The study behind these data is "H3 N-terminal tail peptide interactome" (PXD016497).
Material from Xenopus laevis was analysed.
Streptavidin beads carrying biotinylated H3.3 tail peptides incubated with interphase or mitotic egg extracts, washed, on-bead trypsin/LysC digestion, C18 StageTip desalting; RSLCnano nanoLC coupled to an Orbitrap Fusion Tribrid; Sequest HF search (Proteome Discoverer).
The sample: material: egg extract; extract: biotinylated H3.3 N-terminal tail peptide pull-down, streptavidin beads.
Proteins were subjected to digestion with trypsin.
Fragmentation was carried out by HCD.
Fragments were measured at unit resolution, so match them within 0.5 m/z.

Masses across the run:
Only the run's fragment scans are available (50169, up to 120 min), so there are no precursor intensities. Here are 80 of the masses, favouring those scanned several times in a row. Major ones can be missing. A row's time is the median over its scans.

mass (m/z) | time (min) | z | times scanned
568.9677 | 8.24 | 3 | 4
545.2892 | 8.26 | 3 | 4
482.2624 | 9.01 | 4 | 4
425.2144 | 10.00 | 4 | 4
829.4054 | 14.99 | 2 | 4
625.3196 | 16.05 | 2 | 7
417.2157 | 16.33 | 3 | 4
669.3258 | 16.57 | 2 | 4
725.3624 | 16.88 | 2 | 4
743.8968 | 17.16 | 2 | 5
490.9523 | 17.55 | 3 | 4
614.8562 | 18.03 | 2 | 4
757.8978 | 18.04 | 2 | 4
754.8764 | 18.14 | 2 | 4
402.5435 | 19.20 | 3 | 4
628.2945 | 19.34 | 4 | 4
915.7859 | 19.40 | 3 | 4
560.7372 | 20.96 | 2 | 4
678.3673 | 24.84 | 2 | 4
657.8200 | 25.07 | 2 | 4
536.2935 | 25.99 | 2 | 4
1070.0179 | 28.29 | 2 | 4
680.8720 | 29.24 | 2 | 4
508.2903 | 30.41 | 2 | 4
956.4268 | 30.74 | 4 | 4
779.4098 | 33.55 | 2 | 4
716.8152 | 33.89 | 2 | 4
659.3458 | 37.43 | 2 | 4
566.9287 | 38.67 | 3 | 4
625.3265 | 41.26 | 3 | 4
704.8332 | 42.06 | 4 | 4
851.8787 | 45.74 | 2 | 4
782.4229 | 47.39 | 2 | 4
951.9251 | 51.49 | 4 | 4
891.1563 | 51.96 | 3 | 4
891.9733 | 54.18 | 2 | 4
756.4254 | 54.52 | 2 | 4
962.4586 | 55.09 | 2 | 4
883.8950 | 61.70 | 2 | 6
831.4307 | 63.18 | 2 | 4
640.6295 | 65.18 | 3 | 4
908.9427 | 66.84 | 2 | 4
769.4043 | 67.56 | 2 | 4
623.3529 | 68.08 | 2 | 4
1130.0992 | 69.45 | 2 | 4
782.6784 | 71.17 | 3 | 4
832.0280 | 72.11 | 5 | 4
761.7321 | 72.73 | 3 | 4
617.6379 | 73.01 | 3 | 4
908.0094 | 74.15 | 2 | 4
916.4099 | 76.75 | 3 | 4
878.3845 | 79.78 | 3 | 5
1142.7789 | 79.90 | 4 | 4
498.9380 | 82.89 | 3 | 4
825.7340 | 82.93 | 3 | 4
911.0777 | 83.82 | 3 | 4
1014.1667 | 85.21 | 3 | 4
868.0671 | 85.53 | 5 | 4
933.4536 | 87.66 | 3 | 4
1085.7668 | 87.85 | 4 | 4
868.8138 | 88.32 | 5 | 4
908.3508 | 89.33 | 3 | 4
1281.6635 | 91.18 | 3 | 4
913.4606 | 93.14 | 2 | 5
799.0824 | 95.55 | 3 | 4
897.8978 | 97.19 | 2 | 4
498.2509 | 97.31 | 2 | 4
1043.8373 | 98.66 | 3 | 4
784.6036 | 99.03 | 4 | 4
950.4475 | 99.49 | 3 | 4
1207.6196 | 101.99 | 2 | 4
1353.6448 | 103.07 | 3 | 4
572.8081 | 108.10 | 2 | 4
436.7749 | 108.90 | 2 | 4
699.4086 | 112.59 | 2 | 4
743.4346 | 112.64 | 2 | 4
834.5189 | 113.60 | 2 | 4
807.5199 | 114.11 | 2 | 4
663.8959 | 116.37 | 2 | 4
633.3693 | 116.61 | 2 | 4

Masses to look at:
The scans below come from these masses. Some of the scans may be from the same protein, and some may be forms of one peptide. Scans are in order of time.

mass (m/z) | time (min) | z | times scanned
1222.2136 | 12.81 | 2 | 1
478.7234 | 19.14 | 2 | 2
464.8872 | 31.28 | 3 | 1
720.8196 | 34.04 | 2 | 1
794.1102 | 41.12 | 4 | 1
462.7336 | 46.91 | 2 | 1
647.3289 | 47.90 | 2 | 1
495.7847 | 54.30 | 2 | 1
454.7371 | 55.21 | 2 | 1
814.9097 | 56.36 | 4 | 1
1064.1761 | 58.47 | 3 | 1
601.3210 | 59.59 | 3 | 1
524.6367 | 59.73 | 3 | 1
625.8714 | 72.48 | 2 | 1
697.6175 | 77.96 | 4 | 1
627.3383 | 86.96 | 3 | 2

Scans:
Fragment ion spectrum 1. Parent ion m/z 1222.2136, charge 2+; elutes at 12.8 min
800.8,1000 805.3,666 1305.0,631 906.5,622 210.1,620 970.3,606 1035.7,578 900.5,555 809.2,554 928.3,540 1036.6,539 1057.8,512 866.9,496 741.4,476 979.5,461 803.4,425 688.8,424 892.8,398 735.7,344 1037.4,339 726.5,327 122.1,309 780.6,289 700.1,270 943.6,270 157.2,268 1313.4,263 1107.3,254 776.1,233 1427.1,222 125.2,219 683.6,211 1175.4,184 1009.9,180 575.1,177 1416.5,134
Fragment matches: no ion series assigned
Top hit: no reliable match

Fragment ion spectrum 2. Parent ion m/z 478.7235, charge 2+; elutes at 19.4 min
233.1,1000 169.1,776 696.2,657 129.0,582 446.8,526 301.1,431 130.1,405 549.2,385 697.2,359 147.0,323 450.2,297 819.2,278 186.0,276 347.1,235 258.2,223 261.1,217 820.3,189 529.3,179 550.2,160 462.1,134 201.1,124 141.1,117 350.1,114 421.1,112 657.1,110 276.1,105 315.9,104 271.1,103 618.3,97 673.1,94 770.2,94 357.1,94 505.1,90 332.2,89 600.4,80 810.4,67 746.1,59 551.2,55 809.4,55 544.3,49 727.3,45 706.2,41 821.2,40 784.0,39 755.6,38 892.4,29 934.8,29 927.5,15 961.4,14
Fragment matches: 147.0 y1; 276.1 y2; 347.1 y3; 462.1 y4; 549.2 y5; 696.2 y6; 809.4 y7; 261.1 b2; 810.4 b7; 129.0 y1-H2O; 258.2 y2-H2O; 233.1 a2; 550.2 y5 iso1; 697.2 y6 iso1
Top hit: M(+15.99)IFSDAEK (very strong, 99%)

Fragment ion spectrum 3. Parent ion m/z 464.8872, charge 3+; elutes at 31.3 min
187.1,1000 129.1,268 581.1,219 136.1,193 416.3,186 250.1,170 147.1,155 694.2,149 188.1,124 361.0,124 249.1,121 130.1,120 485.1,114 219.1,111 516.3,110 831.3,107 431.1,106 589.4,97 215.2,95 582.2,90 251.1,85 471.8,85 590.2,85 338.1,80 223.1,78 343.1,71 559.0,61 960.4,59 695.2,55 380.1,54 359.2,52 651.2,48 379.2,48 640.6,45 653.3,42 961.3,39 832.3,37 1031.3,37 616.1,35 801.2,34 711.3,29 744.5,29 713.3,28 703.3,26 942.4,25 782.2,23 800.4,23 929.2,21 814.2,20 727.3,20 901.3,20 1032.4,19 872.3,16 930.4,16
Fragment matches: 147.1 y1; 250.1 y2; 379.2 y3; 581.1 y5; 694.2 y6; 831.3 y7; 416.3 y7^2; 960.4 y8; 1031.3 y9; 516.3 y9^2; 215.2 b2; 129.1 y1-H2O; 361.0 y3-H2O; 942.4 y8-H2O; 471.8 y8-H2O^2; 187.1 a2; 582.2 y5 iso1; 695.2 y6 iso1; 832.3 y7 iso1; 961.3 y8 iso1; 1032.4 y9 iso1
Top hit: TIFAEHISDECK (very strong, 99%)

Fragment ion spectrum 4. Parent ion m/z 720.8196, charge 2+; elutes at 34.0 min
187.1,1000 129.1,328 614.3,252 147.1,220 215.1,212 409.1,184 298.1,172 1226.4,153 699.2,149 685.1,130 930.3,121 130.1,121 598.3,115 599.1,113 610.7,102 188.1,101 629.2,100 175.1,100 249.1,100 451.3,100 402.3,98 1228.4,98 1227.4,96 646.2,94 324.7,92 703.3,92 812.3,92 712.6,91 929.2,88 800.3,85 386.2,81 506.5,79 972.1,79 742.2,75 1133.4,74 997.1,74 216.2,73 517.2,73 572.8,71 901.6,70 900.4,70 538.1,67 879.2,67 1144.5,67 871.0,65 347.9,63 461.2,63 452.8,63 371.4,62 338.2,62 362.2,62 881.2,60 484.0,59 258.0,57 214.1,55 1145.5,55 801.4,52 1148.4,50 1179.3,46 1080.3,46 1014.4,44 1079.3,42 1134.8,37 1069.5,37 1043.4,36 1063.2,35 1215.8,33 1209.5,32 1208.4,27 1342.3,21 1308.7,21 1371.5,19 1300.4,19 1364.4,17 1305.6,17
Compared with scan 3, the neutral mass is about 47.98 Da heavier. Recurring here: that scan's b2 and y1. Moved by the same mass: that scan's y2 to 298.1, y5 to 629.2, y6 to 742.2, y7 to 879.2, y9 to 1079.3.
Fragment matches: 147.1 y1; 298.1 y2; 629.2 y5; 742.2 y6; 879.2 y7; 1079.3 y9; 1226.4 y10; 215.1 b2; 362.2 b3; 699.2 b6; 812.3 b7; 1014.4 b9; 129.1 y1-H2O; 409.1 y3-H2O; 1208.4 y10-H2O; 1209.5 y10-NH3; 187.1 a2; 1227.4 y10 iso1
Top hit: TIFAEHISDEC(+47.98)K (strong, 90%)

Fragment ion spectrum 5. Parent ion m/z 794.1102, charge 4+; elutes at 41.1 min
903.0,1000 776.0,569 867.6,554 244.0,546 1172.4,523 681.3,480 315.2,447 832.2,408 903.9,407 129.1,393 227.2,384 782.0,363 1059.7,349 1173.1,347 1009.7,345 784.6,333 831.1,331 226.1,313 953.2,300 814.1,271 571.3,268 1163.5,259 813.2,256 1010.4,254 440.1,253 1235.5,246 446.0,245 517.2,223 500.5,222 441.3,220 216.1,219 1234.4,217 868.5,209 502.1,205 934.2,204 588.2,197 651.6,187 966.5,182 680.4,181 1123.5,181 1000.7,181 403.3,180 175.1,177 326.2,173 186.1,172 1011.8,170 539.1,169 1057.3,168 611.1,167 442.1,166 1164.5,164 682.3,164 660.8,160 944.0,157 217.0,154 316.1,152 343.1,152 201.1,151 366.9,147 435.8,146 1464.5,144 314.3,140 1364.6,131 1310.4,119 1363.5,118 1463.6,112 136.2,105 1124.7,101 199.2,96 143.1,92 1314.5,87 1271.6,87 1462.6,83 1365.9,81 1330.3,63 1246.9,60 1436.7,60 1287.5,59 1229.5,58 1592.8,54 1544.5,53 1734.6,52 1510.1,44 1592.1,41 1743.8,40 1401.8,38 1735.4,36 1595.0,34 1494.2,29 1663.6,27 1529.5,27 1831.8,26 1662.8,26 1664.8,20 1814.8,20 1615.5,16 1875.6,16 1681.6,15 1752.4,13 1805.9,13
Fragment matches: 403.3 y3; 1163.5 y10; 1234.4 y11; 1363.5 y12; 1462.6 y13; 1662.8 y15; 832.2 y15^2; 867.6 y16^2; 903.0 y17^2; 1009.7 y19^2; 1123.5 y21^2; 1172.4 y22^2; 782.0 y22^3; 1364.6 y26^2; 244.0 b2; 315.2 b3; 446.0 b4; 517.2 b5; 588.2 b6; 1057.3 b10; 1235.5 b24^2; 129.1 y1-H2O; 226.1 b2-H2O; 813.2 b8-H2O; 216.1 a2; 1164.5 y10 iso1
Top hit: NEAMAANEPEVNVAAAEVEADDDNEGDKKK (very strong, 99%)

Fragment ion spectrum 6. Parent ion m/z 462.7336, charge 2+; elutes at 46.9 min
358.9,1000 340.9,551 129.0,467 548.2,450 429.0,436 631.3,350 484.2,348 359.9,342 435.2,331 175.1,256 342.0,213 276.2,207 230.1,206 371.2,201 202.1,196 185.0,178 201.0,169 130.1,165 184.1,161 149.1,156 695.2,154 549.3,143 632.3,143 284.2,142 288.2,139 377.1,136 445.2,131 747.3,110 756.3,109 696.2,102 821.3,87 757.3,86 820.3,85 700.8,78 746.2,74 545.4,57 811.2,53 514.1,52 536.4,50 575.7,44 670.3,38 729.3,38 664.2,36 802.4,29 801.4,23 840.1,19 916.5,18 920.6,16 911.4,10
Fragment matches: 175.1 y1; 288.2 y2; 435.2 y3; 548.2 y4; 695.2 y5; 230.1 b2; 377.1 b3; 202.1 a2; 549.3 y4 iso1
Top hit: NDFLM(+15.99)LR (very strong, 98%)

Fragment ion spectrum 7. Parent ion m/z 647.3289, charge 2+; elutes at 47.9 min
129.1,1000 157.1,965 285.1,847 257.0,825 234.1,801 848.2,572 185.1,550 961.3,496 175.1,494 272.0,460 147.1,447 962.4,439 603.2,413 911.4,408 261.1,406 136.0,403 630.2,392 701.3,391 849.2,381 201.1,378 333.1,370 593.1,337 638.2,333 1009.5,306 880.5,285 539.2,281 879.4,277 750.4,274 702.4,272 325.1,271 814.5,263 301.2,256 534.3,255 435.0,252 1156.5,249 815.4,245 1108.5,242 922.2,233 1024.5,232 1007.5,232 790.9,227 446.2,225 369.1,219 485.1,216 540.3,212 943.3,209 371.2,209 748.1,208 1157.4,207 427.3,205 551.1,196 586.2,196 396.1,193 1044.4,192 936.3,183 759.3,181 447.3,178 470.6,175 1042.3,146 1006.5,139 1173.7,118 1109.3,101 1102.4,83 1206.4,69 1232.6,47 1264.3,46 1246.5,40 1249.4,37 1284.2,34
Fragment matches: 147.1 y1; 234.1 y2; 333.1 y3; 446.2 y4; 880.5 y8; 1009.5 y9; 1156.5 y10; 285.1 b2; 485.1 b4; 586.2 b5; 701.3 b6; 848.2 b7; 961.3 b8; 129.1 y1-H2O; 396.1 b3-H2O; 943.3 b8-H2O; 257.0 a2; 638.2 precursor-H2O^2; 849.2 b7 iso1; 1157.4 y10 iso1
Top hit: HFEATDFLVSK (very strong, 99%)

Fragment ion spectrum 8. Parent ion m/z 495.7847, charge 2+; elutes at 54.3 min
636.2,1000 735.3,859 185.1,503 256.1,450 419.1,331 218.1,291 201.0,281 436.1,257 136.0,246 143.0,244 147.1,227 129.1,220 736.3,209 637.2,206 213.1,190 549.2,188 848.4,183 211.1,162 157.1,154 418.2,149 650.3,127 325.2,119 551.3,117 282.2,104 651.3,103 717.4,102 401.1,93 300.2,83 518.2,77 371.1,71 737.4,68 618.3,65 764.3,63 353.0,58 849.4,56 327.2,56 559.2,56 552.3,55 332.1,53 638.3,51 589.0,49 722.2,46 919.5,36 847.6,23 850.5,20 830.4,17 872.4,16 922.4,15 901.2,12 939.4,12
Fragment matches: 147.1 y1; 218.1 y2; 436.1 y3; 549.2 y4; 636.2 y5; 735.3 y6; 848.4 y7; 919.5 y8; 143.0 b2; 256.1 b3; 129.1 y1-H2O; 201.0 y2-NH3; 418.2 y3-H2O; 419.1 y3-NH3; 618.3 y5-H2O; 717.4 y6-H2O; 830.4 y7-H2O; 327.2 a4; 637.2 y5 iso1; 736.3 y6 iso1; 849.4 y7 iso1
Top hit: AAIVSLW(+31.99)AK (strong, 90%)

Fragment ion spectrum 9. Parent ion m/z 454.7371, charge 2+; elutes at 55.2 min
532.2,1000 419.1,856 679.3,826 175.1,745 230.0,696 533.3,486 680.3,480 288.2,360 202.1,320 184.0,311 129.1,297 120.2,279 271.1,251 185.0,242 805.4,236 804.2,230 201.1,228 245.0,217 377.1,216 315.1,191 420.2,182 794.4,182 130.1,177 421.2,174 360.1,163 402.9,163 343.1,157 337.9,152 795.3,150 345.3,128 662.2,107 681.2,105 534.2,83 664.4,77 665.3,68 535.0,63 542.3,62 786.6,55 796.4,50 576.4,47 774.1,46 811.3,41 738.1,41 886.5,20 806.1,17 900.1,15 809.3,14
Against scan 6, the neutral mass is about 15.99 Da lighter. Recurring here: scan 6's b2, b3, y1 and y2. Moved by the same mass: that scan's y3 to 419.1, y4 to 532.2, y5 to 679.3.
Fragment matches: 175.1 y1; 288.2 y2; 419.1 y3; 532.2 y4; 679.3 y5; 794.4 y6; 230.0 b2; 377.1 b3; 271.1 y2-NH3; 662.2 y5-NH3; 360.1 b3-NH3; 202.1 a2; 120.2 immonium F; 420.2 y3 iso1; 680.3 y5 iso1
Top hit: NDFLMLR (very strong, 99%)

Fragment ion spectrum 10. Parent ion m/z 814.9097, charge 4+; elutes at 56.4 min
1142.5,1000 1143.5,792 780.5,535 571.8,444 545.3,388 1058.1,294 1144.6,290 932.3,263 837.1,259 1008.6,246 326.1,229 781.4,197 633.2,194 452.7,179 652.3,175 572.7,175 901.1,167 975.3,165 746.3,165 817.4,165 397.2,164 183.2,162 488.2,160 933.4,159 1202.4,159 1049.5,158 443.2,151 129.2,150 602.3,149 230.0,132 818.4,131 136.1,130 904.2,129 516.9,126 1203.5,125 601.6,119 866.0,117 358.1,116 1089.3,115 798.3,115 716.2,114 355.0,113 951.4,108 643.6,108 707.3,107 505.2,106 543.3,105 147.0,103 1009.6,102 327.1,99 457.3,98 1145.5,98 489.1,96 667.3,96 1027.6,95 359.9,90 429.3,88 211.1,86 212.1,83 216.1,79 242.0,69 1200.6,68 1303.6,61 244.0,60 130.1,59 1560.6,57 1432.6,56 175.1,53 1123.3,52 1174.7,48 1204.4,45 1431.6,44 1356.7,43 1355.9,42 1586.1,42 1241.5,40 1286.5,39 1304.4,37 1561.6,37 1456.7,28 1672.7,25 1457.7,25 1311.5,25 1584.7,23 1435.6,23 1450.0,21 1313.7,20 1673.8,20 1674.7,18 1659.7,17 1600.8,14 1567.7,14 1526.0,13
Fragment matches: 147.0 y1; 505.2 y4; 633.2 y5; 746.3 y6; 817.4 y7; 932.3 y8; 1142.5 y10; 571.8 y10^2; 1456.7 y13; 1584.7 y15; 359.9 b6^2; 452.7 b8^2; 975.3 b9; 488.2 b9^2; 516.9 b10^2; 1089.3 b11; 545.3 b11^2; 1202.4 b12; 652.3 b13^2; 1431.6 b14; 716.2 b14^2; 780.5 b15^2; 1672.7 b16; 837.1 b16^2; 901.1 b18^2; 951.4 b19^2; 1008.6 b20^2; 1058.1 b21^2; 230.0 y2-H2O; 1286.5 b13-NH3; 358.1 y3-H2O or b3-H2O; 933.4 y8 iso1; 1143.5 y10 iso1; 1203.5 b12 iso1; 1457.7 y13 iso1; 1673.8 b16 iso1
Top hit: HTHVQDGEAGGITQQIGATNVPLDAIQEQTK (very strong, 99%)

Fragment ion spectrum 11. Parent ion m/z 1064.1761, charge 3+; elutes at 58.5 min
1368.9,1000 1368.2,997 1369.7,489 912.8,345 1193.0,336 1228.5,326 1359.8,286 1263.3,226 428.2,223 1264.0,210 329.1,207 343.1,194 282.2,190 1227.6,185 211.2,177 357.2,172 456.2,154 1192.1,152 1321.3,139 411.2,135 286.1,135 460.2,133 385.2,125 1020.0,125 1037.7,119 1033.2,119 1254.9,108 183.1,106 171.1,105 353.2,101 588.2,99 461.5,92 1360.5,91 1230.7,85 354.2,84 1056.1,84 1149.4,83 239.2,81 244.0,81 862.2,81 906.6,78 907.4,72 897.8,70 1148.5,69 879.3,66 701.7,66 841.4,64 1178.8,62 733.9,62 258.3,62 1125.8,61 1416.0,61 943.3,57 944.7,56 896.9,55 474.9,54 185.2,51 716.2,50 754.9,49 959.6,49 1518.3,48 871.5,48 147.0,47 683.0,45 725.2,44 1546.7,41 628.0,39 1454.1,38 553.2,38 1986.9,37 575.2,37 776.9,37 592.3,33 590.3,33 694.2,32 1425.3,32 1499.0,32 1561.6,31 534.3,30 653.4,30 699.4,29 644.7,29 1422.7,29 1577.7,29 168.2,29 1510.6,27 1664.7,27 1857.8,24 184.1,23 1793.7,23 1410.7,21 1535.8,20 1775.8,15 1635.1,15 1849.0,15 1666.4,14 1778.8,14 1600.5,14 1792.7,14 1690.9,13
Fragment matches: 147.0 y1; 460.2 y4; 588.2 y5; 879.3 y7; 1535.8 y13; 1792.7 y15; 896.9 y15^2; 1148.5 y19^2; 1192.1 y20^2; 1227.6 y21^2; 1263.3 y22^2; 1368.2 y24^2; 912.8 y24^3; 171.1 b2; 286.1 b3; 343.1 b4; 456.2 b5; 553.2 b6; 329.1 y3-NH3; 428.2 a5
Top hit: VADGLPLAASMQEDEQSGRDLQQYQNQAK (very strong, 99%)

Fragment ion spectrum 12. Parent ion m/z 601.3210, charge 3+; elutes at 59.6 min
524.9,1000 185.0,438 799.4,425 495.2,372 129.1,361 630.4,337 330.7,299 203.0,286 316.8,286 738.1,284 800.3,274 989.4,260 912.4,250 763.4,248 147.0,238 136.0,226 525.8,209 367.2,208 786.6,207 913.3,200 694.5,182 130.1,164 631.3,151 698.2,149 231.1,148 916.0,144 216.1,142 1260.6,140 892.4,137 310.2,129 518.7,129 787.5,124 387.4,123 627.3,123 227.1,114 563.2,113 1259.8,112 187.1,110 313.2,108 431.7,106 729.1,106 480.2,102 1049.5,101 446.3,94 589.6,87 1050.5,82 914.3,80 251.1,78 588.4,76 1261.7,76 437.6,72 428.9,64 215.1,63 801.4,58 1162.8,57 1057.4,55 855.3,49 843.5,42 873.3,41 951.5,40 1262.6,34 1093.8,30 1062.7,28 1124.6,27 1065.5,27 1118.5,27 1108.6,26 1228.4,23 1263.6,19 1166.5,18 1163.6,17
Fragment matches: 147.0 y1; 310.2 y2; 367.2 y3; 480.2 y4; 627.3 y5; 698.2 y6; 799.4 y7; 912.4 y8; 1049.5 y9; 1259.8 y11; 630.4 y11^2; 694.5 y12^2; 786.6 y14^2; 524.9 y14^3; 563.2 y15^3; 231.1 b2; 588.4 b11^2; 129.1 y1-H2O; 873.3 b8-NH3; 203.0 a2; 738.1 y13^2 or b14-H2O^2; 136.0 immonium Y; 800.3 y7 iso1; 1050.5 y9 iso1
Top hit: DDPSKPIHLTAFLGYK (very strong, 99%)

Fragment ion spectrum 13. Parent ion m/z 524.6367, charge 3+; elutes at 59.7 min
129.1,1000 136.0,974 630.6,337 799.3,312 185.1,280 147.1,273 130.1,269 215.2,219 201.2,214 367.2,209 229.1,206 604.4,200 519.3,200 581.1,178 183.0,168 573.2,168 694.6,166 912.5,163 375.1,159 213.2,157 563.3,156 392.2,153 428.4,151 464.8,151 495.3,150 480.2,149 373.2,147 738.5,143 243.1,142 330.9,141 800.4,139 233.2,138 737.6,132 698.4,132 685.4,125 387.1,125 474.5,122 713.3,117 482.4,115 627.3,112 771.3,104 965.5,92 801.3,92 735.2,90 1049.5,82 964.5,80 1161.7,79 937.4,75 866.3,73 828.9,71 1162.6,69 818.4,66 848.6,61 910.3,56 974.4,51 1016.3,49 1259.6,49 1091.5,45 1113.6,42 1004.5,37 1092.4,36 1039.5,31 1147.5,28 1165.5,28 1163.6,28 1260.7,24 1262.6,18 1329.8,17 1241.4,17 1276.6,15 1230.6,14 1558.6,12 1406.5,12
Against scan 12, this peptide measures about 230.05 Da lighter. The peaks in common include that scan's y5, y6, y7, y8, y9, y11, y11^2 and y12^2.
Fragment matches: 147.1 y1; 367.2 y3; 480.2 y4; 627.3 y5; 698.4 y6; 799.3 y7; 912.5 y8; 1049.5 y9; 1259.6 y11; 630.6 y11^2; 694.6 y12^2; 185.1 b2; 330.9 b6^2; 387.1 b7^2; 1262.6 b12; 713.3 b13^2; 129.1 y1-H2O; 685.4 y12-H2O^2; 392.2 b4-H2O; 495.3 a5; 136.0 immonium Y; 800.4 y7 iso1; 1260.7 y11 iso1
Top hit: PSKPIHLTAFLGYK (very strong, 99%)

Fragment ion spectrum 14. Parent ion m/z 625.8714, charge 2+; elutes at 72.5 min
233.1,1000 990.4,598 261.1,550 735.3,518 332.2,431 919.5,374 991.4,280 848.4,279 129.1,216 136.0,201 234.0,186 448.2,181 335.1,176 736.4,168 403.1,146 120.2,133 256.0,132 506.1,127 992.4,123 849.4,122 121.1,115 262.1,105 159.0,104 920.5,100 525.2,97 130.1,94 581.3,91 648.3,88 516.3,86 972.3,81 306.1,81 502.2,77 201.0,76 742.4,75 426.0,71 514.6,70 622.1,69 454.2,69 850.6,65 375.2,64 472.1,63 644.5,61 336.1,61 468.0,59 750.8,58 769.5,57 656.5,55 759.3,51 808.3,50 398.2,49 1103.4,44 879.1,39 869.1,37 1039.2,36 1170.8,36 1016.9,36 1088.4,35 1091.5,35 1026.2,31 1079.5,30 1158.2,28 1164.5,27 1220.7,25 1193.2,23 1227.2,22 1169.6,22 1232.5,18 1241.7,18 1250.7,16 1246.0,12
Fragment matches: 234.0 y2; 335.1 y3; 448.2 y4; 648.3 y6; 735.3 y7; 848.4 y8; 919.5 y9; 990.4 y10; 1103.4 y11; 261.1 b2; 332.2 b3; 403.1 b4; 516.3 b5; 233.1 a2; 375.2 a4; 736.4 y7 iso1; 849.4 y8 iso1; 920.5 y9 iso1; 991.4 y10 iso1
Top hit: FLAAISTVLTSK (very strong, 99%)

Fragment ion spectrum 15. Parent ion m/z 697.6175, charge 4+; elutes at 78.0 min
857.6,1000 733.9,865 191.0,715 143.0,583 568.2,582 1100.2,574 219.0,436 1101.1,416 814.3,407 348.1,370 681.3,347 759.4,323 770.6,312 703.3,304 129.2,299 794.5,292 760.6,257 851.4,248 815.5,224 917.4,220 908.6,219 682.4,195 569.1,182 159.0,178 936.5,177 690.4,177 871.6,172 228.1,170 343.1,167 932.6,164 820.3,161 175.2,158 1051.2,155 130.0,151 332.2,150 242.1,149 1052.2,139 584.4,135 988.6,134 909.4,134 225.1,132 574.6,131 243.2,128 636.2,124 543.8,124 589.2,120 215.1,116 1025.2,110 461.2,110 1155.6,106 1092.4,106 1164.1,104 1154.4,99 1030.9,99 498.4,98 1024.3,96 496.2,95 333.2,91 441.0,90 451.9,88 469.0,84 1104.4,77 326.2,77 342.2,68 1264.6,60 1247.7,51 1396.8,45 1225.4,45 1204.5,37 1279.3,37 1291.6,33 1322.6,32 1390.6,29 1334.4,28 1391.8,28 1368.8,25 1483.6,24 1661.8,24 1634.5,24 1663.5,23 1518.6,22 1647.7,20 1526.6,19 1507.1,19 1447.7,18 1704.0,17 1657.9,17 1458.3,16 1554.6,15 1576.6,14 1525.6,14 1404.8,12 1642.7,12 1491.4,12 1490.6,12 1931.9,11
Fragment matches: 175.2 y1; 343.1 y3; 568.2 y5; 681.3 y6; 794.5 y7; 908.6 y8; 1390.6 y12; 1100.2 y19^2; 1164.1 y20^2; 814.3 y21^3; 857.6 y22^3; 219.0 b2; 348.1 b3; 461.2 b4; 589.2 b5; 1155.6 b10; 703.3 b18^3; 228.1 y2-H2O; 326.2 y3-NH3; 770.6 y20-H2O^3; 690.4 b12-H2O^2; 988.6 b17-H2O^2; 191.0 a2; 733.9 y19^3 or b13-H2O^2; 569.1 y5 iso1; 682.4 y6 iso1; 909.4 y8 iso1; 1391.8 y12 iso1
Top hit: SMELQPSILREISEEHNLLPQPAR (very strong, 99%)

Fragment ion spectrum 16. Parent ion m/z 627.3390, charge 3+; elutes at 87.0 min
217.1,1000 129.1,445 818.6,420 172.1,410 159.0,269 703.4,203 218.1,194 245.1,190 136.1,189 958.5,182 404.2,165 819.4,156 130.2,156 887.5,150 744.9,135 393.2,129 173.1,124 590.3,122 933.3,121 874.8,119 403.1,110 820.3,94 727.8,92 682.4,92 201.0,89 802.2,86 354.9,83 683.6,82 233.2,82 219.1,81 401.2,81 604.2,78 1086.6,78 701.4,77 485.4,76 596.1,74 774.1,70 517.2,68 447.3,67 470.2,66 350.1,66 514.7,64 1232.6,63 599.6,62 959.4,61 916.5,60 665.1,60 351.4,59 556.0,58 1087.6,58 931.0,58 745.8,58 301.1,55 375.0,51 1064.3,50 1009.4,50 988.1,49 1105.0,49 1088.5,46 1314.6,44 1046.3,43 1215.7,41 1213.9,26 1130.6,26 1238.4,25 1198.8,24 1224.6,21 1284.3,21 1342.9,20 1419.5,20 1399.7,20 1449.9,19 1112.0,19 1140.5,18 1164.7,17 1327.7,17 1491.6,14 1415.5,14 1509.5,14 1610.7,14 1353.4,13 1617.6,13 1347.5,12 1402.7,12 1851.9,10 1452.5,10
Fragment matches: 218.1 y2; 404.2 y3; 517.2 y4; 604.2 y5; 703.4 y6; 887.5 y8; 958.5 y9; 1086.6 y10; 1215.7 y11; 701.4 y13^2; 744.9 y14^2; 818.6 y15^2; 874.8 y16^2; 245.1 b2; 665.1 b6; 1064.3 b10; 682.4 b13^2; 129.1 y1-H2O; 201.0 y2-NH3; 217.1 a2; 159.0 immonium W; 959.4 y9 iso1; 1087.6 y10 iso1
Top hit: MIFSDAEKAAIVSLWAK (very strong, 99%)

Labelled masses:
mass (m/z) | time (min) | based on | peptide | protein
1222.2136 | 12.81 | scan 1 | unknown | -
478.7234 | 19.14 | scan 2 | M(+15.99)IFSDAEK | Globin domain-containing protein (A0A974BZX8)
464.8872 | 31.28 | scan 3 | TIFAEHISDECK | rpl3.L
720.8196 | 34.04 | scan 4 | TIFAEHISDEC(+47.98)K | rpl3.L
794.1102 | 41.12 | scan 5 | NEAMAANEPEVNVAAAEVEADDDNEGDKKK | Eukaryotic translation initiation factor 5B (A0A8J1MFI4)
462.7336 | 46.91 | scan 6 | NDFLM(+15.99)LR | a variant or close relative of rpl3.L
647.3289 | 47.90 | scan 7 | HFEATDFLVSK | Eukaryotic translation initiation factor 5B (A0A8J1MFI4)
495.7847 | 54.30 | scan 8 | AAIVSLW(+31.99)AK | Globin domain-containing protein (A0A974BZX8)
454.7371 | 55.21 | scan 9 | NDFLMLR | a variant or close relative of rpl3.L
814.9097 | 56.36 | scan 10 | HTHVQDGEAGGITQQIGATNVPLDAIQEQTK | Eukaryotic translation initiation factor 5B (A0A8J1MFI4)
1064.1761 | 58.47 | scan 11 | VADGLPLAASMQEDEQSGRDLQQYQNQAK | sec22l1b
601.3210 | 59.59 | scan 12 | DDPSKPIHLTAFLGYK | rpl3.L
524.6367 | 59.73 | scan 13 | PSKPIHLTAFLGYK | rpl3.L
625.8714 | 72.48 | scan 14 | FLAAISTVLTSK | Globin domain-containing protein (A0A974BZX8)
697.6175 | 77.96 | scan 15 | SMELQPSILREISEEHNLLPQPAR | pold2
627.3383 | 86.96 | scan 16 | MIFSDAEKAAIVSLWAK | Globin domain-containing protein (A0A974BZX8)

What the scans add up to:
- Scans 2, 8, 14 and 16: 4 peptides of Globin domain-containing protein (XELAEV_18045095mg, A0A974BZX8). These scans cover residues 1-17 and 126-137 of its 139 residues.
- Scans 3, 4, 6, 9, 12 and 13: 4 peptides of Large ribosomal subunit protein uL3 (rpl3.L, Q7ZYR1) or of its close relatives.
- Scans 5, 7 and 10: 3 peptides of Eukaryotic translation initiation factor 5B (LOC108709719, A0A8J1MFI4). These scans cover residues 271-300, 648-678 and 1170-1180 of its 1215 residues.